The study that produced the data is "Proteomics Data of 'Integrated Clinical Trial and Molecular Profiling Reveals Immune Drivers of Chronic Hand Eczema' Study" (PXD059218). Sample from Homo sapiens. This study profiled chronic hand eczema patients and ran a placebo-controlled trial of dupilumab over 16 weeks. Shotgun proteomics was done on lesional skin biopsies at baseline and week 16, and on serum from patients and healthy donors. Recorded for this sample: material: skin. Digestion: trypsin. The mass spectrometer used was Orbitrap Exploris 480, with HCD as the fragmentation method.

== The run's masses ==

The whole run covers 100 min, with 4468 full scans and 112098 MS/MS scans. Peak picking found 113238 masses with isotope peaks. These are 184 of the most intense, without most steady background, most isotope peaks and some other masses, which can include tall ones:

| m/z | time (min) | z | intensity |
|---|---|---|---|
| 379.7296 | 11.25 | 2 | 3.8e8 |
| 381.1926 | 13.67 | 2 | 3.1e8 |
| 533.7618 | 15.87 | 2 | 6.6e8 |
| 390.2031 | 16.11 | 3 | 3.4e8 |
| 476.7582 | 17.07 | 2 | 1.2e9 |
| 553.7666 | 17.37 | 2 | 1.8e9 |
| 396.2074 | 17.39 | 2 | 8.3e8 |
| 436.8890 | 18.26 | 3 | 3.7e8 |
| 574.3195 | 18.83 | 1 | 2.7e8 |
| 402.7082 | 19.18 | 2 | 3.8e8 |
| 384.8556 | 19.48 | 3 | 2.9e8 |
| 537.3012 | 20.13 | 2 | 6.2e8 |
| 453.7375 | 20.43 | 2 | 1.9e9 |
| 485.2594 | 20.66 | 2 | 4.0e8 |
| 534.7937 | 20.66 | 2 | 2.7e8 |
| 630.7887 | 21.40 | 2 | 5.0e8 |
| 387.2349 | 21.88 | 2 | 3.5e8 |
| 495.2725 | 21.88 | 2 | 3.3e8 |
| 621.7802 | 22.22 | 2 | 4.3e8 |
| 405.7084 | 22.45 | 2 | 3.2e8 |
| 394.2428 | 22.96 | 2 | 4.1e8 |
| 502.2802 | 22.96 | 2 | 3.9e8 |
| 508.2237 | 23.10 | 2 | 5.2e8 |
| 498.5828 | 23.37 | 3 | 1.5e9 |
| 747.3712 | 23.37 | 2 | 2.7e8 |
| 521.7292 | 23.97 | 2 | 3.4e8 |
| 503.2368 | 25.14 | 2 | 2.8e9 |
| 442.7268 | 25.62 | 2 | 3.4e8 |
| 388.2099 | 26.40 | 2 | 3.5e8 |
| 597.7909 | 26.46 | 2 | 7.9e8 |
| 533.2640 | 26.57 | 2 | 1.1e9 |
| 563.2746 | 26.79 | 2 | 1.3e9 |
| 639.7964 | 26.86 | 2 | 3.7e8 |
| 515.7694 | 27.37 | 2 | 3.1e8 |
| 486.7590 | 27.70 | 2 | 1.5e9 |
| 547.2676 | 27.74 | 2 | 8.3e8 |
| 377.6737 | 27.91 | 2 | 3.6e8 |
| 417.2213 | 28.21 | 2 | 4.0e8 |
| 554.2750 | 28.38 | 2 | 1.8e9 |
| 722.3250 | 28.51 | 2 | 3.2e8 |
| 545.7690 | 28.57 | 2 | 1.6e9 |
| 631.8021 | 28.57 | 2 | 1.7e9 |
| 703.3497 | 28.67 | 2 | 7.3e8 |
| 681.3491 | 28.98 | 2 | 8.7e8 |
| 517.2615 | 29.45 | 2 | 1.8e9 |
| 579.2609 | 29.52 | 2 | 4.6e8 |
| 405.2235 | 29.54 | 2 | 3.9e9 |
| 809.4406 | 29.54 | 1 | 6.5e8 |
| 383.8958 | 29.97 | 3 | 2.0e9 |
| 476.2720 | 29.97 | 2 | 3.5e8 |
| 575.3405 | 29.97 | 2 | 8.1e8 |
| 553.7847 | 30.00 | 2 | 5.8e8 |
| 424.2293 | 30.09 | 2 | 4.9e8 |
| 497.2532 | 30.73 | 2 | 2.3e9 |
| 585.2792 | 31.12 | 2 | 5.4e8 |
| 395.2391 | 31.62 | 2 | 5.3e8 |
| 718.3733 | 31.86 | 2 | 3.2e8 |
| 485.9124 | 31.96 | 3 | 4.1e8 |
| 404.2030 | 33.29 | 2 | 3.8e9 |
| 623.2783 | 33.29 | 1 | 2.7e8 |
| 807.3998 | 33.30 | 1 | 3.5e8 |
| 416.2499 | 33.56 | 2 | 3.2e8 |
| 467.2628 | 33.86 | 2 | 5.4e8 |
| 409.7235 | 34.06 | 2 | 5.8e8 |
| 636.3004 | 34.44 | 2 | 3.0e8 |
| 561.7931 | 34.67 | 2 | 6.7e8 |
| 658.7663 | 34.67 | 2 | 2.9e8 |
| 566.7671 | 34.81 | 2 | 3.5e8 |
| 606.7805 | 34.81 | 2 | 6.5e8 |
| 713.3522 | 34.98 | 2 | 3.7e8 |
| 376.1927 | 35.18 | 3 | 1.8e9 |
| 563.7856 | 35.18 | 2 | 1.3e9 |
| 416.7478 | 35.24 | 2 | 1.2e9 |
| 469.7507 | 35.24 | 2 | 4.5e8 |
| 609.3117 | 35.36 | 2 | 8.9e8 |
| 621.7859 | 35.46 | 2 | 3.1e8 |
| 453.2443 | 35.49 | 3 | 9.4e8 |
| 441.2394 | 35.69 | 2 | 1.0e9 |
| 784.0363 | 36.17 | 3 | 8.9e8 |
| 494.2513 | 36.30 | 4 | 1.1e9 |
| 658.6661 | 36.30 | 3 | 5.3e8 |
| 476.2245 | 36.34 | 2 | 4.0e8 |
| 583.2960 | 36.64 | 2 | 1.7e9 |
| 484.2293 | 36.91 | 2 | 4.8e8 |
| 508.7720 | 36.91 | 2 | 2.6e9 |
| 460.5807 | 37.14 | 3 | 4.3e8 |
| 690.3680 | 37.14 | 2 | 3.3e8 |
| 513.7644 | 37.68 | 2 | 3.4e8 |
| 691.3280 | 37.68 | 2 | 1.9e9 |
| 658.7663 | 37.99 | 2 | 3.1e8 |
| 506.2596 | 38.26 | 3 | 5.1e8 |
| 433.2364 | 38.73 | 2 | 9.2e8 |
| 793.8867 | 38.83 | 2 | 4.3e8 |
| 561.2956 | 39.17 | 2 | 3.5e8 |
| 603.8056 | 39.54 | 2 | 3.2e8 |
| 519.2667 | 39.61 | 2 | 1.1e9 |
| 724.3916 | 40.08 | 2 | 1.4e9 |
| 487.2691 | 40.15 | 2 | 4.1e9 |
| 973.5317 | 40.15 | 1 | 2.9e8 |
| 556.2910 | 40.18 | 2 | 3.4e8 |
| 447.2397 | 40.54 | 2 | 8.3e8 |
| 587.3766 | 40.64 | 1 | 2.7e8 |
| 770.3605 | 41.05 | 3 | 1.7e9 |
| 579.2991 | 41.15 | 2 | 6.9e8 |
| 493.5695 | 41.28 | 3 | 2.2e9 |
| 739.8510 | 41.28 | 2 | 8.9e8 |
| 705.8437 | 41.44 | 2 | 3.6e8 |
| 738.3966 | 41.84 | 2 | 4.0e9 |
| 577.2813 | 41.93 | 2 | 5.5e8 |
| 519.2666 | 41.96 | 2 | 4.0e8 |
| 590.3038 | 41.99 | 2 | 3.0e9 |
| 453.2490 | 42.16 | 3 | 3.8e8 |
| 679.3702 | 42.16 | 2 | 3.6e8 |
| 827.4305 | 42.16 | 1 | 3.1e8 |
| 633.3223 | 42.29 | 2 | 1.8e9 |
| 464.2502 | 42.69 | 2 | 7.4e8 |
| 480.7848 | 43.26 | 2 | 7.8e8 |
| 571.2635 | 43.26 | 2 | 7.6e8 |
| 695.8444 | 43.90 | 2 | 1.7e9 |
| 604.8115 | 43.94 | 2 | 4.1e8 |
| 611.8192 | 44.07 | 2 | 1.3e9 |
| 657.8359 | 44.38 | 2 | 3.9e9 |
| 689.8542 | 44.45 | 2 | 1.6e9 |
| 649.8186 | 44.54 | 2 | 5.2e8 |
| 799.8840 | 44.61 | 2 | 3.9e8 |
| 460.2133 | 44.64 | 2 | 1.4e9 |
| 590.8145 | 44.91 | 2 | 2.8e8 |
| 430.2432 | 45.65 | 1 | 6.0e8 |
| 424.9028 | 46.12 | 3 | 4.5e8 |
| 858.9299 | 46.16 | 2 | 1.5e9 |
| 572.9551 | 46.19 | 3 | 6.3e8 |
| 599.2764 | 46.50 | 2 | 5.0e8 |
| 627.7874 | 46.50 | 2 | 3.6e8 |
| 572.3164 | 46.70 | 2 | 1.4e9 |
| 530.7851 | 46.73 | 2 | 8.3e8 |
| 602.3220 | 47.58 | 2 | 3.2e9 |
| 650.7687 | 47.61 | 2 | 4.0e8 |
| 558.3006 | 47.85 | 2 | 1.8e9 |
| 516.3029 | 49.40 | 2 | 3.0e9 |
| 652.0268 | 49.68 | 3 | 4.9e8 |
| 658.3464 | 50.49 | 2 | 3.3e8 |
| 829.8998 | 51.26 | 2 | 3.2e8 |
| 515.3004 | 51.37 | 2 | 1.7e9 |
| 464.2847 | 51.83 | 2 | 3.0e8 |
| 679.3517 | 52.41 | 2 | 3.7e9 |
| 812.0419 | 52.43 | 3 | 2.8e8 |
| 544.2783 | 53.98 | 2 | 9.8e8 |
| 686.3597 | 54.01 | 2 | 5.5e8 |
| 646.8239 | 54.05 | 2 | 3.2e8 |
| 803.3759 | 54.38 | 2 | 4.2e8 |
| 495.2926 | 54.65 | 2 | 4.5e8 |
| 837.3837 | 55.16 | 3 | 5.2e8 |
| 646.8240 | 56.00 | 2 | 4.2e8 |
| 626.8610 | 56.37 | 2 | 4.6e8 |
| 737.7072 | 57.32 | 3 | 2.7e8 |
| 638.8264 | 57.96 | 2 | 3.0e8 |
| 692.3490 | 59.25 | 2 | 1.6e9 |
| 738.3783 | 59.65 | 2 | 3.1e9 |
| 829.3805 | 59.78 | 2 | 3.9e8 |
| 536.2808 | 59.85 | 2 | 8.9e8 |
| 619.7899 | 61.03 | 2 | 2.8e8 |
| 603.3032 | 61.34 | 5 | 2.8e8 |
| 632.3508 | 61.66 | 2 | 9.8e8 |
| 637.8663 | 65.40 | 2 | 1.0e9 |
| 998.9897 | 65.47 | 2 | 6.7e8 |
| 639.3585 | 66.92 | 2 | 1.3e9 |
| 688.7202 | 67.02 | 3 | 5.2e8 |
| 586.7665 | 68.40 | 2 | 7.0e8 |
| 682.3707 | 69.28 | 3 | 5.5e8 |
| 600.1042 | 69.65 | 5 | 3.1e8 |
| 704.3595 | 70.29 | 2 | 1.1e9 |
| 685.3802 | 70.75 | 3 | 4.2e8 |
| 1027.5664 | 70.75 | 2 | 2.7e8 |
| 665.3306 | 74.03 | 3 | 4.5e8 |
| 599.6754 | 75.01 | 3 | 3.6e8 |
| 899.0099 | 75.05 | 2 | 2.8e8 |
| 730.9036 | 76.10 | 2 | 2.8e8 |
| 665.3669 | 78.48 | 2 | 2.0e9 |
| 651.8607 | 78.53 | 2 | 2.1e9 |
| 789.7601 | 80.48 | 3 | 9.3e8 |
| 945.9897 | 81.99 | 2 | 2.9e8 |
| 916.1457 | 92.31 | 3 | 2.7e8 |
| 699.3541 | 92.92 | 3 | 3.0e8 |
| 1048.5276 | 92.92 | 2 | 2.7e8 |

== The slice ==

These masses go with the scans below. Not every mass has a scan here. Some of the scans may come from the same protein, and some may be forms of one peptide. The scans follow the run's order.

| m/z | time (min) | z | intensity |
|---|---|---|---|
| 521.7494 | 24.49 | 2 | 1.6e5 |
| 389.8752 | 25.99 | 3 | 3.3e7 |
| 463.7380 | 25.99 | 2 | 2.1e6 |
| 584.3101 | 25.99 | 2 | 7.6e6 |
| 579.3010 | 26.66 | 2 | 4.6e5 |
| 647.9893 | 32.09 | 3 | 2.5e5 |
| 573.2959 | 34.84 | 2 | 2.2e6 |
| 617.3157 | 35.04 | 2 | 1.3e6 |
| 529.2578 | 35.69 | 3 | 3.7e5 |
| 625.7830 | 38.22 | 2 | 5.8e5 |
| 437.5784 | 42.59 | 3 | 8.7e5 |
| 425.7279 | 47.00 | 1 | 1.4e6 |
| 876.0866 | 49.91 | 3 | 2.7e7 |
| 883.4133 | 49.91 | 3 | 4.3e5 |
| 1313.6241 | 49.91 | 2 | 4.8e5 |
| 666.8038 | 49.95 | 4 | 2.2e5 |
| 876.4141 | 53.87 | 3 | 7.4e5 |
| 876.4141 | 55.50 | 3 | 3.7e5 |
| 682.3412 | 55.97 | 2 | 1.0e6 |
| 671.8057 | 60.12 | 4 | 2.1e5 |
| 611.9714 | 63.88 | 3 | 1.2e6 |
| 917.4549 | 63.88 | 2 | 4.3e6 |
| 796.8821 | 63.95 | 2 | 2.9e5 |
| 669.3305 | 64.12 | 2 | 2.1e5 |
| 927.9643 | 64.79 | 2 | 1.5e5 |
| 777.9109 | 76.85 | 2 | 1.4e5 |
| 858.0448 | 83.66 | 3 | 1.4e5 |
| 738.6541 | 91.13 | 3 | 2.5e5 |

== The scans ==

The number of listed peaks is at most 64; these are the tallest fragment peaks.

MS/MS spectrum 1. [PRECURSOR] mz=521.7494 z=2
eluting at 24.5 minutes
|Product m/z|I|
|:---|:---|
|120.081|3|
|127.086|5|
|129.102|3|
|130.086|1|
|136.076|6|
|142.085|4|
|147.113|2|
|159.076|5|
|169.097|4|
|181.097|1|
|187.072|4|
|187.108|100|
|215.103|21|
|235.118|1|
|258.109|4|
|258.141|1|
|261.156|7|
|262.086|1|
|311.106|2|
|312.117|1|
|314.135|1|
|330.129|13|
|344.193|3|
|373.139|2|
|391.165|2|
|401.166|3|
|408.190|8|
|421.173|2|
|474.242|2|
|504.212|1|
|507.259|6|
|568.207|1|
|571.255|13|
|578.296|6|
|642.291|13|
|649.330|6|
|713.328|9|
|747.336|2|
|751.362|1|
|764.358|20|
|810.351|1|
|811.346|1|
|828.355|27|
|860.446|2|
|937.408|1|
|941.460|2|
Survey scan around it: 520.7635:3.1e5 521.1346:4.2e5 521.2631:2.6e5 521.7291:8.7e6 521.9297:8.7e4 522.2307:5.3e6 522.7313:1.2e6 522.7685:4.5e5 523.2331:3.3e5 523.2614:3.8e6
Proposed sequence: SVTSLM[+15.9949]M[+15.9949]NK
ID confidence: high, 95%
Explained peaks:
- y1-18, 129.102
- y1-17, 130.086
- y1, 147.113
- b2-18, 169.097
- b2, 187.108
- y2, 261.156
- y3-64, 344.193
- y3-17, 391.165
- y3, 408.190
Probable second peptide in the scan: DVDAAYM[+15.9949]NK, 2+, precursor 521.73. Ions: b2 215.103, b3 330.129, b4 401.166, y4 571.255, y5 642.291, y6 713.328, y7 828.355

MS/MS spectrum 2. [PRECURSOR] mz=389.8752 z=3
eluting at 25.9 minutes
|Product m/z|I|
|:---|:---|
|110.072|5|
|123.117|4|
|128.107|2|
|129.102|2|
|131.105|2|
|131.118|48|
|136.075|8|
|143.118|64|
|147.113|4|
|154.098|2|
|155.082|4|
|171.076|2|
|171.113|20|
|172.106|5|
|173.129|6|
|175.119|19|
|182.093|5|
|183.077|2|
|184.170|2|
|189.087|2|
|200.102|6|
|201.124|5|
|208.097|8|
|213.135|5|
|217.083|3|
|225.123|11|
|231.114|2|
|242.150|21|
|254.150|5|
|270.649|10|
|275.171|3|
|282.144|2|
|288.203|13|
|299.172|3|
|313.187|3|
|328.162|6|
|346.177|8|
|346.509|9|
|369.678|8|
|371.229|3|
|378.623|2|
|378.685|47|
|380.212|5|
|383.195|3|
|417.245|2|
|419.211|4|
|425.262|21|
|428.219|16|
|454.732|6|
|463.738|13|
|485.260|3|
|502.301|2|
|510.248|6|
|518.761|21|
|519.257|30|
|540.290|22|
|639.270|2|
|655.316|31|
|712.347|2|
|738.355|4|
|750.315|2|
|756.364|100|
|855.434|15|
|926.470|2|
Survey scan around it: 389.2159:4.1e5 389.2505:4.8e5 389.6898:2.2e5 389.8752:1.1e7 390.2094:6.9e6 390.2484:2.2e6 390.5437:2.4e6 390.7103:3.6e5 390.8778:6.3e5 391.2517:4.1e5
Proposed sequence: LQAVTDDHIR
ID confidence: very high, 99%
Explained peaks:
- Imm-H, 110.072
- int AV-28, 143.118
- int AV, 171.113
- int VT-28, 173.129
- y1, 175.119
- int TD-28, 189.087
- int QA, 200.102
- int VT, 201.124
- y3^2, 213.135
- int TD, 217.083
- b2-17, 225.123
- b2, 242.150
- y4^2, 270.649
- y2, 288.203
- int QAV, 299.172
- b3, 313.187
- y5^2, 328.162
- y6-18^2, 369.678
- y6^2, 378.685
- y7-18^2, 419.211
- y3, 425.262
- y7^2, 428.219
- y8-18^2, 454.732
- y8^2, 463.738
- y9-18^2, 518.761
- y9-17^2, 519.257
- y4, 540.290
- y5, 655.316
- y6-18, 738.355
- y6, 756.364
- y7, 855.434
- y8, 926.470

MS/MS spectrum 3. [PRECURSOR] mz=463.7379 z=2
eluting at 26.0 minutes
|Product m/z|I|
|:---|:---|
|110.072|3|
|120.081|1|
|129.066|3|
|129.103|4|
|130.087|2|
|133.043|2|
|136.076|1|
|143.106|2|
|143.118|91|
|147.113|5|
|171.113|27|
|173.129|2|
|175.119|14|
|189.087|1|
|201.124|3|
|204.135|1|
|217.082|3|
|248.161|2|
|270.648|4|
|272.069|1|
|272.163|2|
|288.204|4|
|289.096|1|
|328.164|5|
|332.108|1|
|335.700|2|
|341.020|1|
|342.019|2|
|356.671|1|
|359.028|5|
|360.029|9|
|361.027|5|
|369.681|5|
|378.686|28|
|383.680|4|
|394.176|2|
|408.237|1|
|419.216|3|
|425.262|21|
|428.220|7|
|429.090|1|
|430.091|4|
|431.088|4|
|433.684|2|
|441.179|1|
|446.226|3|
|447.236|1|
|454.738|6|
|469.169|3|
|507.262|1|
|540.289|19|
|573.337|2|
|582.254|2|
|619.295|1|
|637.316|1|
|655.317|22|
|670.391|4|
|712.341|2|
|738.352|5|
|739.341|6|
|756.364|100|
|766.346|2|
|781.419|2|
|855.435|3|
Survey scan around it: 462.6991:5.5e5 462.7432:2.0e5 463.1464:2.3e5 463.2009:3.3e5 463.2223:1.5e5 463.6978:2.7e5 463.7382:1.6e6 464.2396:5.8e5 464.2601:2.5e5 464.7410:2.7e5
Relative to scan 2, the neutral mass is about 241.14 Da lighter. The two peak together, so the shorter may have broken off the longer in the ion source. Shared peaks include that scan's y4, y4^2, y5, y5^2, y6, y6^2, y7 and y7^2.
Proposed sequence: AVTDDHIR
ID confidence: very high, 99%
Explained peaks:
- Imm-H, 110.072
- a2, 143.118
- b2, 171.113
- int VT-28, 173.129
- y1, 175.119
- int TD-28, 189.087
- int VT, 201.124
- int TD, 217.082
- y4^2, 270.648
- b3, 272.163
- y2, 288.204
- y5^2, 328.164
- int TDD, 332.108
- y6-18^2, 369.681
- y6^2, 378.686
- y3-17, 408.237
- y7-18^2, 419.216
- y3, 425.262
- y7^2, 428.220
- prec-18^2, 454.738
- int TDDH, 469.169
- y4, 540.289
- y5, 655.317
- y6-18, 738.352
- y6-17, 739.341
- y6, 756.364
- y7, 855.435

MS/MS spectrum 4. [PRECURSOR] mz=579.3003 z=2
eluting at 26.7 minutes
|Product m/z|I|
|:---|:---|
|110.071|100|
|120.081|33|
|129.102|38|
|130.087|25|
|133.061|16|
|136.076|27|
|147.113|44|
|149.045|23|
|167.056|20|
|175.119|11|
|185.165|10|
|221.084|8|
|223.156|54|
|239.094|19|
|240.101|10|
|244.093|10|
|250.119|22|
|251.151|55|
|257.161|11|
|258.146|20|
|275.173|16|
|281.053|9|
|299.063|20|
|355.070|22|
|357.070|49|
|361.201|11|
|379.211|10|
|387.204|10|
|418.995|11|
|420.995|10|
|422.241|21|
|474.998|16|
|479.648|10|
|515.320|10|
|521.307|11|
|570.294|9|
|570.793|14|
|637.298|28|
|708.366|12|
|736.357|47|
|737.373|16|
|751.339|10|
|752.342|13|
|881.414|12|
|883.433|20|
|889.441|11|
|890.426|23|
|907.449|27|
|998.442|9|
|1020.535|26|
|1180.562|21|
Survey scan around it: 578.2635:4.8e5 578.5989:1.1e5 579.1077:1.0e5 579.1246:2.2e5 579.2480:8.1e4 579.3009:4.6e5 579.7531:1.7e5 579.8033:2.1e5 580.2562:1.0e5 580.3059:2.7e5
Proposed sequence: HLQEEVFQK
ID confidence: very high, 99%
Explained peaks:
- Imm-H, 110.071
- Imm-F, 120.081
- y1-18, 129.102
- y1-17, 130.087
- y1, 147.113
- a2, 223.156
- b2, 251.151
- y2-18, 257.161
- y2-17, 258.146
- y2, 275.173
- b3-18, 361.201
- b3, 379.211
- y3, 422.241
- y4, 521.307
- prec-18^2, 570.294
- prec-17^2, 570.793
- b5, 637.298
- a6, 708.366
- b6, 736.357
- b7, 883.433
- y7-18, 889.441
- y7-17, 890.426
- y7, 907.449
- y8, 1020.535

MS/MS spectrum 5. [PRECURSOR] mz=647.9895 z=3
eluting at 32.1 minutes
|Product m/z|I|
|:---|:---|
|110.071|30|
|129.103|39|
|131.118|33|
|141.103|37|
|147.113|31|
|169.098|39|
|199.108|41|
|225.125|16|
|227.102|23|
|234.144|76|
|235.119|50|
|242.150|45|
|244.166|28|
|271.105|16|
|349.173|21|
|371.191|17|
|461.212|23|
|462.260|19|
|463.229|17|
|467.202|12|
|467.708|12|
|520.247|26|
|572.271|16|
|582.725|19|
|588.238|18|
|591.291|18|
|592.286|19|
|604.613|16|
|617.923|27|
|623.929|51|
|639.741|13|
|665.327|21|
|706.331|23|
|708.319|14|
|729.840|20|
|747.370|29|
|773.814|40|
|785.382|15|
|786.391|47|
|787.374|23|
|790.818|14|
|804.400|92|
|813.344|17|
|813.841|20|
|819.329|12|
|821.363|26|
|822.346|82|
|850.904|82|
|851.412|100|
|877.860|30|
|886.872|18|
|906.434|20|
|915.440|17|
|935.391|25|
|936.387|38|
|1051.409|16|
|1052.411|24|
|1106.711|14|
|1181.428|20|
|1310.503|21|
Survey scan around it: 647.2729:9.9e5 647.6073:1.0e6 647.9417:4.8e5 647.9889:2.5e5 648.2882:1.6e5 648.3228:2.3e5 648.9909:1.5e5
Proposed sequence: LQELESVSRDPSNENPK
ID confidence: very high, 99%
Explained peaks:
- y1-18, 129.103
- y1, 147.113
- b2-17, 225.125
- y4-18^2, 235.119
- b2, 242.150
- y2, 244.166
- b3, 371.191
- y9-17^2, 520.247
- y10^2, 572.271
- y12^2, 665.327
- y13^2, 729.840
- y7, 785.382
- y14^2, 786.391
- y15^2, 850.904
- y15^2 iso1, 851.412
- y16-17^2, 906.434
Probable second peptide in the scan: APEPHVEEDDDDELDSK, 3+, precursor 647.28. Ions: b2 169.098, y2 234.144, y3 349.173, y6 706.331, y8 936.387, y9 1051.409

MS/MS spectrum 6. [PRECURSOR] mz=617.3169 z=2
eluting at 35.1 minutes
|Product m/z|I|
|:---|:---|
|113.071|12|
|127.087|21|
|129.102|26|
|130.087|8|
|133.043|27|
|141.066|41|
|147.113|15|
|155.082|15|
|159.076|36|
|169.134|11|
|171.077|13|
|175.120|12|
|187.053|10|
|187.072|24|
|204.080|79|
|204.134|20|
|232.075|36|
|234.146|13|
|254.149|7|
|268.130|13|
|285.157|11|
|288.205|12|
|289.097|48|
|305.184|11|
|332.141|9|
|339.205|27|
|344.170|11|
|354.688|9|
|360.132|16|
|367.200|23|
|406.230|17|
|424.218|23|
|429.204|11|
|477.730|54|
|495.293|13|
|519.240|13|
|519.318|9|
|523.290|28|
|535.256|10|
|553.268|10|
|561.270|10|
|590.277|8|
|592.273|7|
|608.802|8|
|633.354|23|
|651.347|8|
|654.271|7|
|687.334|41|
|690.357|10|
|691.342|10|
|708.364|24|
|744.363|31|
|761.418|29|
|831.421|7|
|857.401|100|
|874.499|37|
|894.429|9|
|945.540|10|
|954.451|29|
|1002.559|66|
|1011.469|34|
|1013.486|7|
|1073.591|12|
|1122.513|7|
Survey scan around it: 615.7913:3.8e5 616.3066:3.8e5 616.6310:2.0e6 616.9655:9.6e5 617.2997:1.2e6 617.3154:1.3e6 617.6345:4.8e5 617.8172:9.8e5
Proposed sequence: C[+57.0215]AGALQNLTASK
ID confidence: very high, 99%
Explained peaks:
- y1-18, 129.102
- y1-17, 130.087
- a1, 133.043
- y1, 147.113
- a2, 204.080
- b2, 232.075
- y2, 234.146
- b3, 289.097
- y3, 305.184
- a4, 332.141
- b4, 360.132
- y4, 406.230
- y5, 519.318
- prec-17^2, 608.802
- y6, 633.354
- y7, 761.418
- y8, 874.499
- y9, 945.540
- y10, 1002.559
- y11, 1073.591

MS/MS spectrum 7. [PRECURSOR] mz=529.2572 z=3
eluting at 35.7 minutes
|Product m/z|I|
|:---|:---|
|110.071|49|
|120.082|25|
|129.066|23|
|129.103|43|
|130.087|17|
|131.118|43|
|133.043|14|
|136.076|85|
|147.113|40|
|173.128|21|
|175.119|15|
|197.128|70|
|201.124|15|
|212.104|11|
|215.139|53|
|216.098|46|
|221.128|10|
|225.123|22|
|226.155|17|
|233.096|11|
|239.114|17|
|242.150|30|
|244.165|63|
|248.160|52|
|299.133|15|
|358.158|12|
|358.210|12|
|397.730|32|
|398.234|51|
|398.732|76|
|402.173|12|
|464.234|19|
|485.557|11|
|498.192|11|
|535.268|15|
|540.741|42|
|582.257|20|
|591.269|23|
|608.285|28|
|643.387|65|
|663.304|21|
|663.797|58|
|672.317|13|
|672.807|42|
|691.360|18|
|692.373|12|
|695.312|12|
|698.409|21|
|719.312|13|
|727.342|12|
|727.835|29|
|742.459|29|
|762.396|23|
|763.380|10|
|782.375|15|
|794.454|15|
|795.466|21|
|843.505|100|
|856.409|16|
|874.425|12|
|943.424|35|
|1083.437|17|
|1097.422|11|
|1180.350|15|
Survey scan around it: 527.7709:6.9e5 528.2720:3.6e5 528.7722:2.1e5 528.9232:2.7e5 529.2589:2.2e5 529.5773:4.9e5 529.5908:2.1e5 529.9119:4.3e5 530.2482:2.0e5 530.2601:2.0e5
Proposed sequence: LQQDSNHAWFNPK selected as M+1
ID confidence: very high, 99%
Explained peaks:
- Imm-H, 110.071
- Imm-F, 120.082
- y1-18, 129.103
- y1-17, 130.087
- y1, 147.113
- b2-17, 225.123
- y2-18, 226.155
- b2, 242.150
- y2, 244.165
- y3, 358.210
- b9^2, 540.741
- y10^2, 608.285
- y11-18^2, 663.304
- y11-17^2, 663.797
- y11^2, 672.317
- y5, 691.360
- y12-18^2, 727.342
- y12-17^2, 727.835
- y6, 762.396

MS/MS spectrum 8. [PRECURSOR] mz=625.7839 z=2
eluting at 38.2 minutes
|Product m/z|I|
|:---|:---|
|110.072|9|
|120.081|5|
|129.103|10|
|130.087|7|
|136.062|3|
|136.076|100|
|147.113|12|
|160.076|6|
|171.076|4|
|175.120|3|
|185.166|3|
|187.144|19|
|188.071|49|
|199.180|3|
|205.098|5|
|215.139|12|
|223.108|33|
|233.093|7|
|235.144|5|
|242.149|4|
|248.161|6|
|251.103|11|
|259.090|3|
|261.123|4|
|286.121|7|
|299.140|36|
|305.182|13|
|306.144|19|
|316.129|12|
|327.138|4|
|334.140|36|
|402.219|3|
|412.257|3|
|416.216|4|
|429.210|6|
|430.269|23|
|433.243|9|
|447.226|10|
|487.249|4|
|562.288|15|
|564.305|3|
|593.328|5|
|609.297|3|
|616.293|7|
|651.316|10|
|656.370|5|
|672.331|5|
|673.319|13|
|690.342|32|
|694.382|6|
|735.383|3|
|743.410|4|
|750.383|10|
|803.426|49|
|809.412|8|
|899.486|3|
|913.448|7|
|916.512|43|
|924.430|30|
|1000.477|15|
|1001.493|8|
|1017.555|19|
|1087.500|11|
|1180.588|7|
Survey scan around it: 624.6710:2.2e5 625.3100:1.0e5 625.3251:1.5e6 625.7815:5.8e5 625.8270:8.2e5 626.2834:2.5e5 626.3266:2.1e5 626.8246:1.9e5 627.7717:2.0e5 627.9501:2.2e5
Proposed sequence: YYDDTYPSVK
ID confidence: very high, 99%
Explained peaks:
- y1-18, 129.103
- y1-17, 130.087
- Imm-Y, 136.076
- y1, 147.113
- a2, 299.140
- b2, 327.138
- y4-18, 412.257
- y4, 430.269
- int YPSV, 447.226
- y5, 593.328
- y6, 694.382
- y7, 809.412
- y8, 924.430
- y9, 1087.500

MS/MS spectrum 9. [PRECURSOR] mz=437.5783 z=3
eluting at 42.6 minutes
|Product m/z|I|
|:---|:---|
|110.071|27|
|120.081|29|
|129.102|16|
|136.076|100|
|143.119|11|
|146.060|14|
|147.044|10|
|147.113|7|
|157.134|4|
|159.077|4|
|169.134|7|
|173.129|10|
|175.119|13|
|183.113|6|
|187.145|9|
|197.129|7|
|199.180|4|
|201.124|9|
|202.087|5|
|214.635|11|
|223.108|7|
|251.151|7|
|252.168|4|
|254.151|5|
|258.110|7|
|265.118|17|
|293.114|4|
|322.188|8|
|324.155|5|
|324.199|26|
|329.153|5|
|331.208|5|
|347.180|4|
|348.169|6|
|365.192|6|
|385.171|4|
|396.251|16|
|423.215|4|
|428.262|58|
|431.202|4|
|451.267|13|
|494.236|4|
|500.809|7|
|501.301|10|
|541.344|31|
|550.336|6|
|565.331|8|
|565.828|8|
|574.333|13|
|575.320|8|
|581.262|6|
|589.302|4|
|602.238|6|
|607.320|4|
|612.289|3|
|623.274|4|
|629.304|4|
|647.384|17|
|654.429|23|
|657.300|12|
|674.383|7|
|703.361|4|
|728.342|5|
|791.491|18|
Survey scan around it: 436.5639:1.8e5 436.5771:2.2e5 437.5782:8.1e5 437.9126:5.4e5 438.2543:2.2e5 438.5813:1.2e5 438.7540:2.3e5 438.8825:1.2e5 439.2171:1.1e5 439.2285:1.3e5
Proposed sequence: YEQVHILPVGR
ID confidence: very high, 99%
Explained peaks:
- Imm-H, 110.071
- Imm-Y, 136.076
- int PV-28, 169.134
- y1, 175.119
- int PV, 197.129
- y4^2, 214.635
- int HI, 251.151
- int PVG, 254.151
- int EQ, 258.110
- a2, 265.118
- b2, 293.114
- b5^2, 329.153
- y3, 331.208
- int QVH, 365.192
- y7^2, 396.251
- y4, 428.262
- int EQVH, 494.236
- y9-17^2, 501.301
- y5, 541.344
- y10-18^2, 565.331
- y10-18^2 iso1, 565.828
- y10^2, 574.333
- a5, 629.304
- y6, 654.429
- b5, 657.300
- y7, 791.491

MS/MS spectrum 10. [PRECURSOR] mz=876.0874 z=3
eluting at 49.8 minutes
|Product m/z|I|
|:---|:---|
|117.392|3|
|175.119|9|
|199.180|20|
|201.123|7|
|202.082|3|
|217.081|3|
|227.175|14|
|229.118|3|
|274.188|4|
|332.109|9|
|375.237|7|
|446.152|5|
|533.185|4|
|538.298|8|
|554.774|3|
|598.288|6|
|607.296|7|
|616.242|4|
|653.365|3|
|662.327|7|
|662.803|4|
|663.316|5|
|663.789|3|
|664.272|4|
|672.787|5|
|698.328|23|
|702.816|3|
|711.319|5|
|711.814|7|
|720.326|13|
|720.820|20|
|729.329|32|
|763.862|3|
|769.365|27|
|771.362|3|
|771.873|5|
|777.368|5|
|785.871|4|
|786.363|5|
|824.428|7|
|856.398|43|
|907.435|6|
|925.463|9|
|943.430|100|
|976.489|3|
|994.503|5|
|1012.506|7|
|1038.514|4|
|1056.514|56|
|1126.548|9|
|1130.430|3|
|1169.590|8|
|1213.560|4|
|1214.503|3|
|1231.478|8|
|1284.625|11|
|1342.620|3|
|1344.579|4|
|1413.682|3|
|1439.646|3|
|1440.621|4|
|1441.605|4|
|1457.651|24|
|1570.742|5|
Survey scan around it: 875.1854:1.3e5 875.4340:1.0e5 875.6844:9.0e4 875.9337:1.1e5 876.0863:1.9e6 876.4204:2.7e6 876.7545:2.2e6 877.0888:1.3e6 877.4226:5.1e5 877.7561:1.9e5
Proposed sequence: LLTSHTGNTSNSEDILSSAC[+57.0215]YTVR
ID confidence: very high, 99%
Explained peaks:
- y1, 175.119
- a2, 199.180
- int LS, 201.123
- int SN, 202.082
- int SE, 217.081
- b2, 227.175
- int DI, 229.118
- y2, 274.188
- int SED, 332.109
- y3, 375.237
- int NSED, 446.152
- y4, 538.298
- b11-18^2, 554.774
- b12-18^2, 598.288
- b12^2, 607.296
- b6, 653.365
- b13-18^2, 662.803
- y5, 698.328
- b14-18^2, 720.326
- b14-17^2, 720.820
- b14^2, 729.329
- y6, 769.365
- b15^2, 785.871
- b8, 824.428
- y7, 856.398
- y8, 943.430
- b10-18, 994.503
- b10, 1012.506
- y9, 1056.514
- b11, 1126.548
- y10, 1169.590
- y11, 1284.625
- b13, 1342.620
- b14-18, 1439.646
- b14-17, 1440.621
- b14, 1457.651
- b15, 1570.742

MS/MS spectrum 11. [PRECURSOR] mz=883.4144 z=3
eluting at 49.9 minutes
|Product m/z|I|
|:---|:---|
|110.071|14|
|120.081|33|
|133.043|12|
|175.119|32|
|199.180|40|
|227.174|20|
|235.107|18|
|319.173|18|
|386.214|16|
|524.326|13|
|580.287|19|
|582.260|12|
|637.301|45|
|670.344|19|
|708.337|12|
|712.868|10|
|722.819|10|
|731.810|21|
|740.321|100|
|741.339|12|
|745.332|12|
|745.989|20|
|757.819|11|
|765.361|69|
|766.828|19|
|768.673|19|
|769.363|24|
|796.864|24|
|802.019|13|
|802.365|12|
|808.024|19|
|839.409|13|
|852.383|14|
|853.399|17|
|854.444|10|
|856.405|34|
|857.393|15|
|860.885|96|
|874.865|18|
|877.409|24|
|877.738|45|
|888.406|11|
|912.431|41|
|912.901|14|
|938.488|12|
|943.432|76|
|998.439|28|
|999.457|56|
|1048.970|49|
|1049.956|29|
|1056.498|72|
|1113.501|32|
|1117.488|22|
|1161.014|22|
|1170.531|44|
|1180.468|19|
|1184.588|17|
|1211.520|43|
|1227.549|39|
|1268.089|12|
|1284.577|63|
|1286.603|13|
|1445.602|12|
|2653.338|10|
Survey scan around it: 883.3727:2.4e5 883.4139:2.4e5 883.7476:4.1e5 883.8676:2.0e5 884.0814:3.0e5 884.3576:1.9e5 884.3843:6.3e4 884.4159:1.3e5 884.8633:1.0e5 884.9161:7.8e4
Compared with scan 10, this peptide measures about 21.98 Da heavier. The peaks in common include that scan's b2, y1, y6, y7, y8 and y9. Moved by the same mass, divided by the ion's charge: scan 10's b14^2 to 740.321, b15^2 to 796.864.
Proposed sequence: LLTSHTGNTSNSEDILSSAC[+57.0215]YTVR plus a sodium ion in place of a proton (+21.982 Da), site not determined
ID confidence: high, 90%
Explained peaks:
- Imm-H, 110.071
- Imm-C(cam), 133.043
- y1, 175.119
- a2, 199.180
- b2, 227.174
- b14-17^2, 731.810
- b14^2, 740.321
- y6, 769.363
- b15^2, 796.864
- y22^3, 808.024
- b16^2, 853.399
- y7, 856.405
- prec-18^3, 877.409
- prec-17^3, 877.738
- b17-17^2, 888.406
- y16^2, 912.901
- y8, 943.432
- y18^2, 998.439
- y19^2, 1048.970
- y9, 1056.498
- y20^2, 1117.488
- y21^2, 1161.014
- y22^2, 1211.520
- y23^2, 1268.089

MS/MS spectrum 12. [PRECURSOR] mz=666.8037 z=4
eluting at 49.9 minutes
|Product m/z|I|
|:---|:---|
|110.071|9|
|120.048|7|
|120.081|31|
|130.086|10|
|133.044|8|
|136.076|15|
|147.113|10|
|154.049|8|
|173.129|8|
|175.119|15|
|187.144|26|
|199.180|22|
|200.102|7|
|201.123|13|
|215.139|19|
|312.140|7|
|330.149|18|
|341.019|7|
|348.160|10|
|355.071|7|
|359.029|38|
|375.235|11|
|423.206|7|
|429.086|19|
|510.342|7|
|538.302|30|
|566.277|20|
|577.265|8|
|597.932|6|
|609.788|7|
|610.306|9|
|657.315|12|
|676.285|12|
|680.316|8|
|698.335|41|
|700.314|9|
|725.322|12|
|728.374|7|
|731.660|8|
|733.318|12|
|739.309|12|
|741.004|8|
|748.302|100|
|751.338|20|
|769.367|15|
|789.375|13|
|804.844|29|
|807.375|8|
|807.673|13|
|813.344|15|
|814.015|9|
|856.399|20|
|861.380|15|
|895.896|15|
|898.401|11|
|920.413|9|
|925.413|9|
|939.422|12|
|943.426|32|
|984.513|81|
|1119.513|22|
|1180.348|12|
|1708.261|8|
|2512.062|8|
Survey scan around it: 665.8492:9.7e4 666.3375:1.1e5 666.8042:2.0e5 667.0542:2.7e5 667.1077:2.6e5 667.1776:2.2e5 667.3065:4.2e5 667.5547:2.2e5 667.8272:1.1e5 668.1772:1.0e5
Proposed sequence: LLTSHTGNTSNSEDILSSAC[+57.0215]YTVR + a calcium ion in place of two protons (+37.947 Da) (site open)
ID confidence: low, 40%
Runners-up: something else [low, 60%]
Explained peaks:
- Imm-H, 110.071
- Imm-C(cam), 133.044
- Imm-Y, 136.076
- int LS-28, 173.129
- y1, 175.119
- int LT-28, 187.144
- a2, 199.180
- int LS, 201.123
- int LT, 215.139
- y3, 375.235
- y4, 538.302
- y5-18, 680.316
- y5, 698.335
- b14^2, 748.302
- y6, 769.367
- b15^2, 804.844
- y22^3, 813.344
- y7, 856.399
- b16^2, 861.380
- b17-18^2, 895.896
- y8-18, 925.413
- y8, 943.426

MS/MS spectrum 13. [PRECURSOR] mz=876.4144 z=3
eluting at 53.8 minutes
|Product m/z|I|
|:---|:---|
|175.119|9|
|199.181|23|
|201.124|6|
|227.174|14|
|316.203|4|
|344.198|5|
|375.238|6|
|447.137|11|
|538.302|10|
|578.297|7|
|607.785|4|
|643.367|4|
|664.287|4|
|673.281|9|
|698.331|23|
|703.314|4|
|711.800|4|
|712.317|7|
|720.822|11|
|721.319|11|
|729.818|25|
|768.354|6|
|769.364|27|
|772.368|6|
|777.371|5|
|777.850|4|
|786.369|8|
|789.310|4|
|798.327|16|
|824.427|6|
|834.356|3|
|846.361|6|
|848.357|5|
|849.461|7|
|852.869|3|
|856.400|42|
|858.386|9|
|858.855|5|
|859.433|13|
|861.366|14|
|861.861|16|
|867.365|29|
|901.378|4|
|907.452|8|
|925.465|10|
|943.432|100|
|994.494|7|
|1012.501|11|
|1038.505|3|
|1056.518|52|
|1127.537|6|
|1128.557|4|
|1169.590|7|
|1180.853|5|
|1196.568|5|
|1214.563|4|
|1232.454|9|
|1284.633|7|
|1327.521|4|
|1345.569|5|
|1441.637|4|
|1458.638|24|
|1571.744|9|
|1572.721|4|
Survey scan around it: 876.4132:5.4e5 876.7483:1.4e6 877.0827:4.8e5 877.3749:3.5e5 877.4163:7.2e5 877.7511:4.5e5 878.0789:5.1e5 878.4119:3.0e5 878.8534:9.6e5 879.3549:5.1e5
Compared with scan 10, the neutral mass is about 0.98 Da heavier. Recurring here: that scan's y4, y5, y6, y7, y8, y9, y10 and y11. Shifted by that mass, divided by the ion's charge: that scan's b11 to 1127.537, b12^2 to 607.785, b14 to 1458.638, b14^2 to 729.818, b15 to 1571.744.
Proposed sequence: LLTSHTGNTSN[+0.9840]SEDILSSAC[+57.0215]YTVR
ID confidence: very high, 98%
Explained peaks:
- y1, 175.119
- a2, 199.181
- int LS, 201.124
- b2, 227.174
- y3, 375.238
- int N[+0.9840]SED, 447.137
- y4, 538.302
- b12^2, 607.785
- y5, 698.331
- b14-18^2, 720.822
- b14-17^2, 721.319
- b14^2, 729.818
- y6, 769.364
- b15-18^2, 777.371
- b15-17^2, 777.850
- b15^2, 786.369
- b8, 824.427
- y7, 856.400
- b9-18, 907.452
- b9, 925.465
- y8, 943.432
- b10-18, 994.494
- b10, 1012.501
- y9-18, 1038.505
- y9, 1056.518
- b11, 1127.537
- y10, 1169.590
- b12-18, 1196.568
- b12, 1214.563
- y11, 1284.633
- b14, 1458.638
- b15, 1571.744

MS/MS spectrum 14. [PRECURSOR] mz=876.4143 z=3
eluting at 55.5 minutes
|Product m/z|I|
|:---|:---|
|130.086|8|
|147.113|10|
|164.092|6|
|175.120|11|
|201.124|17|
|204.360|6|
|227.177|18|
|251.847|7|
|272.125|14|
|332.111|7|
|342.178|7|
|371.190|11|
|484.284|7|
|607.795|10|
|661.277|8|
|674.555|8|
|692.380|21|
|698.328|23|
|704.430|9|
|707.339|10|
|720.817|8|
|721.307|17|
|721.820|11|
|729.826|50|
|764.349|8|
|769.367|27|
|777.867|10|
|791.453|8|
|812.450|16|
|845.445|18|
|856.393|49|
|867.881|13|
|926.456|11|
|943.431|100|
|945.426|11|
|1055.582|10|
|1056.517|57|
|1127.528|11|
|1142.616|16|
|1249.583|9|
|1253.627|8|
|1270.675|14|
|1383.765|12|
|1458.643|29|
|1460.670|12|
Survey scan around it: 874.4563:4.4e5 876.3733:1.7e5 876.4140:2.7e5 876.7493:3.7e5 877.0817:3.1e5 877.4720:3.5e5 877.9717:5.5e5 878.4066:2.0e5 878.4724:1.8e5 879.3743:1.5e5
The same precursor as scan 13, but 2 min later. A modification may sit on another residue here, which would move the fragments between the two sites. The peaks in common include scan 13's b14, b14^2, y1, y5, y6, y7, y8 and y9.
Proposed sequence: LLTSHTGN[+0.9840]TSNSEDILSSAC[+57.0215]YTVR
ID confidence: moderate, 70%
Runners-up: LLTSHTGNTSN[+0.9840]SEDILSSAC[+57.0215]YTVR [very low, 10%]; something else [very low, 20%]
Same sequence; the site is what is uncertain.
Explained peaks, taking the likeliest candidate:
- y1, 175.120
- int LS, 201.124
- b2, 227.177
- int SED, 332.111
- b12^2, 607.795
- b7-18, 692.380
- y5, 698.328
- y12^2, 707.339
- b14-18^2, 720.817
- b14-17^2, 721.307
- b14^2, 729.826
- y6, 769.367
- y7, 856.393
- b9, 926.456
- y8, 943.431
- y9, 1056.517
- b11, 1127.528
- b14, 1458.643

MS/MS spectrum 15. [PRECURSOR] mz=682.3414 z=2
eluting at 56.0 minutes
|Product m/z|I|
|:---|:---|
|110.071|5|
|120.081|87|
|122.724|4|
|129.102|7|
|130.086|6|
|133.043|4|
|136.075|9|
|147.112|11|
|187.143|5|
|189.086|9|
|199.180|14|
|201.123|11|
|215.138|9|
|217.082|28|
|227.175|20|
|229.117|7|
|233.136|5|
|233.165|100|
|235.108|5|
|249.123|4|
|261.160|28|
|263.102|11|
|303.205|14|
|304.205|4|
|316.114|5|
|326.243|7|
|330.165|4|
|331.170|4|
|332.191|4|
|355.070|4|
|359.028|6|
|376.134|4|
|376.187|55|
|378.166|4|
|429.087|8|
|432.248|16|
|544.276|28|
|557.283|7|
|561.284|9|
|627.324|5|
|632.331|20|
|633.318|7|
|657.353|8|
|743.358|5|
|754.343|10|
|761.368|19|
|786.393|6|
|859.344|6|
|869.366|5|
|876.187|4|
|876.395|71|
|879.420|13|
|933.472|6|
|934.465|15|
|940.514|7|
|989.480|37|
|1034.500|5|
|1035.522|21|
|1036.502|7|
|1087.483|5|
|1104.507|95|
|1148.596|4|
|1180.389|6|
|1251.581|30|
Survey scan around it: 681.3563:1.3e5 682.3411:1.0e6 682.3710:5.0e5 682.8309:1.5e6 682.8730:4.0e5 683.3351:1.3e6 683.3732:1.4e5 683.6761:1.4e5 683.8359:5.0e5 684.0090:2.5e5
Proposed sequence: SEITFELPDNAK
ID confidence: high, 95%
Explained peaks:
- Imm-F, 120.081
- y1-18, 129.102
- y1-17, 130.086
- y1, 147.112
- a2, 189.086
- y2-17, 201.123
- b2, 217.082
- b3, 330.165
- y3, 332.191
- int TFE, 378.166
- y5, 544.276
- y6, 657.353
- y7, 786.393
- y8, 933.472
- y9, 1034.500

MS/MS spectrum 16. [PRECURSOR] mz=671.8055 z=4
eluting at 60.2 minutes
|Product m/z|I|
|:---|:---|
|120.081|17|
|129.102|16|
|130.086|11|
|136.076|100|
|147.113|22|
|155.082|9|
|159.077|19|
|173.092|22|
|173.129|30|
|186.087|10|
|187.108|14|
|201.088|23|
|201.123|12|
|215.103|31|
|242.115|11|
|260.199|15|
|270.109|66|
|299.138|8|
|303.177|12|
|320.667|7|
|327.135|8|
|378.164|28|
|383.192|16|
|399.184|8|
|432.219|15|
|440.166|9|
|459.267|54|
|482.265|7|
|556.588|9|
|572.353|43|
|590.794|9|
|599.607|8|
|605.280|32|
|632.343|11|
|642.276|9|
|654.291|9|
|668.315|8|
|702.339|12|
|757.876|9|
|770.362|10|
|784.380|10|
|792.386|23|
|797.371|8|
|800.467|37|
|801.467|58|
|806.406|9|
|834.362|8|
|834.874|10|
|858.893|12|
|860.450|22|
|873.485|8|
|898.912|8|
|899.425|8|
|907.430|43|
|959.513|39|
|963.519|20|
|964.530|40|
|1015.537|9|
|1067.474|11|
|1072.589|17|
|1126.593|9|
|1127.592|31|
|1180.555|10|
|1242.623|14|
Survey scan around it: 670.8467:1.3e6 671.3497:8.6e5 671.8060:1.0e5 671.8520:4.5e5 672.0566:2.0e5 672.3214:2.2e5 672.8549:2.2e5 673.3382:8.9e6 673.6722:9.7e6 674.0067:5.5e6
Proposed sequence: M[+15.9949]VHNGIEYGDMQLIC[+57.0215]EAYHLM[+15.9949]K
ID confidence: moderate, 80%
Runners-up: MVHNGIEYGDM[+15.9949]QLIC[+57.0215]EAYHLM[+15.9949]K [very low, 5%]
Same sequence; the site is what is uncertain.
Explained peaks, taking the likeliest candidate:
- y1-18, 129.102
- y1-17, 130.086
- Imm-Y, 136.076
- y1, 147.113
- b7^2, 399.184
- y13^3, 556.588
- b6, 668.315
- y11-18^2, 702.339
- b7, 797.371
- y7, 907.430
- y8, 1067.474
- y9, 1180.555
Probable second peptide in the scan: VDYYEVLGVQR, 2+, precursor 670.85. Ions: b2 215.103, y2 303.177, b3 378.164, y4 459.267, y5 572.353, y7 800.467, y9 1126.593

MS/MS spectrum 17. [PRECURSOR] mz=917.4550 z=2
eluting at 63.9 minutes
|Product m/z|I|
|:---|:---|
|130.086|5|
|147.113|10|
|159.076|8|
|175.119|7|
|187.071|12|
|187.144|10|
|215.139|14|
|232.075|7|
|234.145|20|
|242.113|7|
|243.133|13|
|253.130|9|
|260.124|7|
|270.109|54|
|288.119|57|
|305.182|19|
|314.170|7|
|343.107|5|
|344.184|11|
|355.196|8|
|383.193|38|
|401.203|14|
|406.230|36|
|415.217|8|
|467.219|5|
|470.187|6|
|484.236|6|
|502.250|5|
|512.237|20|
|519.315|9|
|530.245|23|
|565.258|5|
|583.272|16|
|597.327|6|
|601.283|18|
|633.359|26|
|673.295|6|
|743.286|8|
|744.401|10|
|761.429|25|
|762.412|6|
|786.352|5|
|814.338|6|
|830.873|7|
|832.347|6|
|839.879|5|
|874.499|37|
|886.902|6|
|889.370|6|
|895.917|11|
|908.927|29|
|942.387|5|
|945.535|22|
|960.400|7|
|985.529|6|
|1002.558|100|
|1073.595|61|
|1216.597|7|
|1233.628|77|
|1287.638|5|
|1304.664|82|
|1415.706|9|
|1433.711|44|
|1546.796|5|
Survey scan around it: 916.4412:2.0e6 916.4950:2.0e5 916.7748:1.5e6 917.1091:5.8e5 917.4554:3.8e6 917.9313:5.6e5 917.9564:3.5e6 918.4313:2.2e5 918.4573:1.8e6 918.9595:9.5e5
Against scan 6, this peptide measures about 600.28 Da heavier. Recurring here: scan 6's y3, y4, y5, y6, y8, y9, y10 and y11. Moved by the same mass: scan 6's b2 to 832.347 (b8 here), b3 to 889.370 (b9 here), b4 to 960.400 (b10 here).
Proposed sequence: DATLEAC[+57.0215]AGALQNLTASK
ID confidence: very high, 99%
Explained peaks:
- y1-17, 130.086
- y1, 147.113
- a2, 159.076
- b2, 187.071
- int TL-28, 187.144
- int TL, 215.139
- int AC[+57.0215], 232.075
- y2, 234.145
- int LE, 243.133
- a3, 260.124
- b3-18, 270.109
- b3, 288.119
- y3, 305.182
- int LEA, 314.170
- int TLE, 344.184
- b4-18, 383.193
- b4, 401.203
- y4, 406.230
- int ATLE, 415.217
- a5, 502.250
- b5-18, 512.237
- y5, 519.315
- b5, 530.245
- b6-18, 583.272
- b6, 601.283
- y6, 633.359
- b8-18, 814.338
- b8, 832.347
- y8, 874.499
- b9, 889.370
- y9, 945.535
- b10, 960.400
- y10-17, 985.529
- y10, 1002.558
- y11, 1073.595
- y12-17, 1216.597
- y12, 1233.628
- y13-17, 1287.638
- y13, 1304.664
- y14-18, 1415.706
- y14, 1433.711
- y15, 1546.796

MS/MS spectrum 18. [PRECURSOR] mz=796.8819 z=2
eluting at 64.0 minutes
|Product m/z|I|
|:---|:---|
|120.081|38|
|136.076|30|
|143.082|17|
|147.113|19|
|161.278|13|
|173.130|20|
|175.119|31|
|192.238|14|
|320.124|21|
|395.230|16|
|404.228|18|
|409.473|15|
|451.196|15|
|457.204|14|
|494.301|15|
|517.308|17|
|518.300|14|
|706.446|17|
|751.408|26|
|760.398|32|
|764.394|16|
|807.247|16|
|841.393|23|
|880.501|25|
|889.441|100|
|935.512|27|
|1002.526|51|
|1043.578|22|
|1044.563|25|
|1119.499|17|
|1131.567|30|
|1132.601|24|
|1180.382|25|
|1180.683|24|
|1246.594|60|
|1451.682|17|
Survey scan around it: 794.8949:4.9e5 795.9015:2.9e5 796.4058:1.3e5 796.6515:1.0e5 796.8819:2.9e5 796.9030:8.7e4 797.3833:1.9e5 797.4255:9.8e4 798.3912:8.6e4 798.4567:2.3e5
Proposed sequence: AAGFDEIEQDLTQR
ID confidence: very high, 99%
Explained peaks:
- Imm-F, 120.081
- b2, 143.082
- y1, 175.119
- int GFD, 320.124
- y3, 404.228
- y4, 517.308
- y6, 760.398
- y7, 889.441
- y8, 1002.526
- y9, 1131.567
- y10, 1246.594

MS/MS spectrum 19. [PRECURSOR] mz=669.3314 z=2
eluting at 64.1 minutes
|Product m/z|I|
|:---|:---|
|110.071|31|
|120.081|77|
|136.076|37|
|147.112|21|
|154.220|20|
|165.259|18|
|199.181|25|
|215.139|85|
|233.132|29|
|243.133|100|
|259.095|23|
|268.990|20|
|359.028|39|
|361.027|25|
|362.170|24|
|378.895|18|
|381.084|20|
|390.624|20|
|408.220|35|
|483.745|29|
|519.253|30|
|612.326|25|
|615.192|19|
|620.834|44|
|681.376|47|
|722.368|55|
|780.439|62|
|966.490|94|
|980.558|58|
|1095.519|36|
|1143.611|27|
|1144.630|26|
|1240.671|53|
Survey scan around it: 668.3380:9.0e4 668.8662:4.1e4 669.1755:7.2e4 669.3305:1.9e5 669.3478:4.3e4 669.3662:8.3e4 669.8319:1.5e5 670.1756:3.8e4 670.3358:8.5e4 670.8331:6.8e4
Proposed sequence: IEEPFWQNFK
ID confidence: very high, 99%
Explained peaks:
- Imm-F, 120.081
- y1, 147.112
- a2, 215.139
- b2, 243.133
- y3, 408.220
- y7^2, 483.745
- y4-17, 519.253
- y5, 722.368
- y7, 966.490
- y8, 1095.519

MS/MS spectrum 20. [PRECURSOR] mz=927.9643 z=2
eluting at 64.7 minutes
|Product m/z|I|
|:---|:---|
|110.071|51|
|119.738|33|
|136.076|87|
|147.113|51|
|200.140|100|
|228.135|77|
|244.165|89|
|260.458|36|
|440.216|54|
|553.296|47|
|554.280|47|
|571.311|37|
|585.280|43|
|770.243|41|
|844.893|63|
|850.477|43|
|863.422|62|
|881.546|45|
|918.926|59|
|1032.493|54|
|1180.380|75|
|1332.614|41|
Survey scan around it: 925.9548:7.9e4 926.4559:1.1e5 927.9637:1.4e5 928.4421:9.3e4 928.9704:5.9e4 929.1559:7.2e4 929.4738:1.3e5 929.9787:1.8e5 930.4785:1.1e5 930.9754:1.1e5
Proposed sequence: not identified

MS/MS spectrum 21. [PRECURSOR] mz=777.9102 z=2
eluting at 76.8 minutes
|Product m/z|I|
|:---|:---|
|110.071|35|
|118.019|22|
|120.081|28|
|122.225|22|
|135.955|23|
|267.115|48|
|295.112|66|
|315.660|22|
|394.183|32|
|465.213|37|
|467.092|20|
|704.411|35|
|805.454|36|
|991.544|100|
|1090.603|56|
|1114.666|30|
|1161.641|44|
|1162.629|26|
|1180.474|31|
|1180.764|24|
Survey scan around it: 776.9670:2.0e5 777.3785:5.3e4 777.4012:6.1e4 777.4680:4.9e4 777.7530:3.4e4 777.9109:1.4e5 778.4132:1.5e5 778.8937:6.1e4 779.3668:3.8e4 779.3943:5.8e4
Proposed sequence: MYVAVWTPYGVLR
ID confidence: very high, 99%
Explained peaks:
- a2, 267.115
- b2, 295.112
- b3, 394.183
- b4, 465.213
- y6, 704.411
- y7, 805.454
- y8, 991.544
- y9, 1090.603
- y10, 1161.641

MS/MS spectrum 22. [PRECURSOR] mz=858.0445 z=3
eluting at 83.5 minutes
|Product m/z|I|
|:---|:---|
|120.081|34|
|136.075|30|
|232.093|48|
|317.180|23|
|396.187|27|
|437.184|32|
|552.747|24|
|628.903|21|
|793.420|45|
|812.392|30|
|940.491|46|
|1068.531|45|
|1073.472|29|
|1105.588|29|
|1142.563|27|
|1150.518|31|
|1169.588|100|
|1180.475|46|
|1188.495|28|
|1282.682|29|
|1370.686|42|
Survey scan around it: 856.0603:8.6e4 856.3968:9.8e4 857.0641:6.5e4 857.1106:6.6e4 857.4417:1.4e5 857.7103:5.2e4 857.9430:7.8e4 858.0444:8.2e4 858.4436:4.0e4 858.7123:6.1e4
Proposed sequence: SWSYGQFEDGILDTC[+57.0215]LYVM[+15.9949]DR selected as M+1
ID confidence: low, 60%
Runners-up: something else [low, 40%]
Explained peaks:
- Imm-F, 120.081
- Imm-Y, 136.075
- y3, 437.184
- y6, 812.392
- y8, 1073.472
- y9, 1188.495

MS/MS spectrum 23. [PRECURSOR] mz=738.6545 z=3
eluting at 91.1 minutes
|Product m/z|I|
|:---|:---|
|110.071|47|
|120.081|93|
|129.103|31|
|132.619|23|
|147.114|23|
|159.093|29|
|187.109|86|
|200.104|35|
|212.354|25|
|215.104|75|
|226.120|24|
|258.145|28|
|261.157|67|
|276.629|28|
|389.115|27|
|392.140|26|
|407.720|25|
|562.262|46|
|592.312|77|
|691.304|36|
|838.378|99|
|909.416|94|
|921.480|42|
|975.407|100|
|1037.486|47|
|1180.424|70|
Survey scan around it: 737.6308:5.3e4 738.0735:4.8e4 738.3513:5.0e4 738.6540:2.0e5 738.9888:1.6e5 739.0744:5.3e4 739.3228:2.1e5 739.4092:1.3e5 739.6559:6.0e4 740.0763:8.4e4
Proposed sequence: DVLGM[+15.9949]AQDEMAQAFEDWNK
ID confidence: moderate, 75%
Runners-up: DVLGMAQDEM[+15.9949]AQAFEDWNK [very low, 25%]
Same sequence; the site is what is uncertain.
Explained peaks, taking the likeliest candidate:
- Imm-F, 120.081
- y1-18, 129.103
- y1, 147.114
- Imm-W, 159.093
- a2, 187.109
- int AQ, 200.104
- b2, 215.104
- y2, 261.157
- y4, 562.262
- y5, 691.304
- y6, 838.378
- y7, 909.416
- b9, 975.407
- y8, 1037.486

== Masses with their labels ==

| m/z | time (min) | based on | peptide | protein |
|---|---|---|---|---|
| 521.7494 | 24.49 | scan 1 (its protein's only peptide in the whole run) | SVTSLM[+15.9949]M[+15.9949]NK | TFAP2B (rests on one peptide) |
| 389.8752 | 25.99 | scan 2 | LQAVTDDHIR | BLVRB |
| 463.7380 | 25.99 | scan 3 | AVTDDHIR | BLVRB |
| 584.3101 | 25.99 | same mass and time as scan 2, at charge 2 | LQAVTDDHIR | BLVRB |
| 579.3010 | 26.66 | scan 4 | HLQEEVFQK | GSDMC |
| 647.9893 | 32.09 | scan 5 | LQELESVSRDPSNENPK | RIGI |
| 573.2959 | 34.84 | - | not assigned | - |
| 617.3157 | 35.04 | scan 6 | C[+57.0215]AGALQNLTASK | PKP1 |
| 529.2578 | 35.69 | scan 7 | LQQDSNHAWFNPK selected as M+1 | GSDMC |
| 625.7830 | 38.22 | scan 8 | YYDDTYPSVK | COPZ1 |
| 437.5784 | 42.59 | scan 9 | YEQVHILPVGR | GSDMC |
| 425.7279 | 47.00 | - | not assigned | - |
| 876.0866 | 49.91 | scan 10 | LLTSHTGNTSNSEDILSSAC[+57.0215]YTVR | PKP1 |
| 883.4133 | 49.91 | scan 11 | LLTSHTGNTSNSEDILSSAC[+57.0215]YTVR, carrying a sodium ion in place of a proton (+21.982 Da) at an undetermined site | PKP1 |
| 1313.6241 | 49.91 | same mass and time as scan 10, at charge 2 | LLTSHTGNTSNSEDILSSAC[+57.0215]YTVR | PKP1 |
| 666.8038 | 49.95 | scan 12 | LLTSHTGNTSNSEDILSSAC[+57.0215]YTVR, carrying a calcium ion in place of two protons (+37.947 Da) at an undetermined site (only a guess) | PKP1, if the peptide is right |
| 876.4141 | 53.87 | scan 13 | LLTSHTGNTSN[+0.9840]SEDILSSAC[+57.0215]YTVR | PKP1 |
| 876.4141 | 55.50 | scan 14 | LLTSHTGN[+0.9840]TSNSEDILSSAC[+57.0215]YTVR (uncertain) | PKP1, if the peptide is right |
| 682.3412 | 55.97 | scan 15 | SEITFELPDNAK | TMED7 (or a close relative) |
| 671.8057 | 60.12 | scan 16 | M[+15.9949]VHNGIEYGDMQLIC[+57.0215]EAYHLM[+15.9949]K (site uncertain) | PGD |
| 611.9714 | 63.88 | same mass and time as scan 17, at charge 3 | DATLEAC[+57.0215]AGALQNLTASK | PKP1 |
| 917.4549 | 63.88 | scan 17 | DATLEAC[+57.0215]AGALQNLTASK | PKP1 |
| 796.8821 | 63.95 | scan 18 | AAGFDEIEQDLTQR | RIGI |
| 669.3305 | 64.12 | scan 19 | IEEPFWQNFK | GSDMC |
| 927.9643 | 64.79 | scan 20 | not assigned | - |
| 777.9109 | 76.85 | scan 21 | MYVAVWTPYGVLR | F13A1 |
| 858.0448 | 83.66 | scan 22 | SWSYGQFEDGILDTC[+57.0215]LYVM[+15.9949]DR selected as M+1 (uncertain) | F13A1, if the peptide is right |
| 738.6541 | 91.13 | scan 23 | DVLGM[+15.9949]AQDEMAQAFEDWNK (site uncertain) | PGD |

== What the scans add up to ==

- Scans 2 and 3: 2 peptides of Flavin reductase (NADPH) (BLVRB, P30043). These scans cover residues 125-134 of its 206 residues.
- Scans 4, 7, 9 and 19: 4 peptides of Gasdermin-C (GSDMC, Q9BYG8). These scans cover residues 297-326 and 381-393 of its 508 residues.
- Scans 5 and 18: 2 peptides of Antiviral innate immune response receptor RIG-I (RIGI, O95786). These scans cover residues 576-589 and 594-610 of its 925 residues.
- Scans 6, 10, 11, 13 and 17: 3 peptides of Plakophilin-1 (PKP1, Q13835). These scans cover residues 562-579 and 643-666 of its 747 residues. Scans 12 and 14 may belong here too.
- Scans 16 and 23: 2 peptides of 6-phosphogluconate dehydrogenase, decarboxylating (PGD, P52209). These scans cover residues 185-225 of its 483 residues.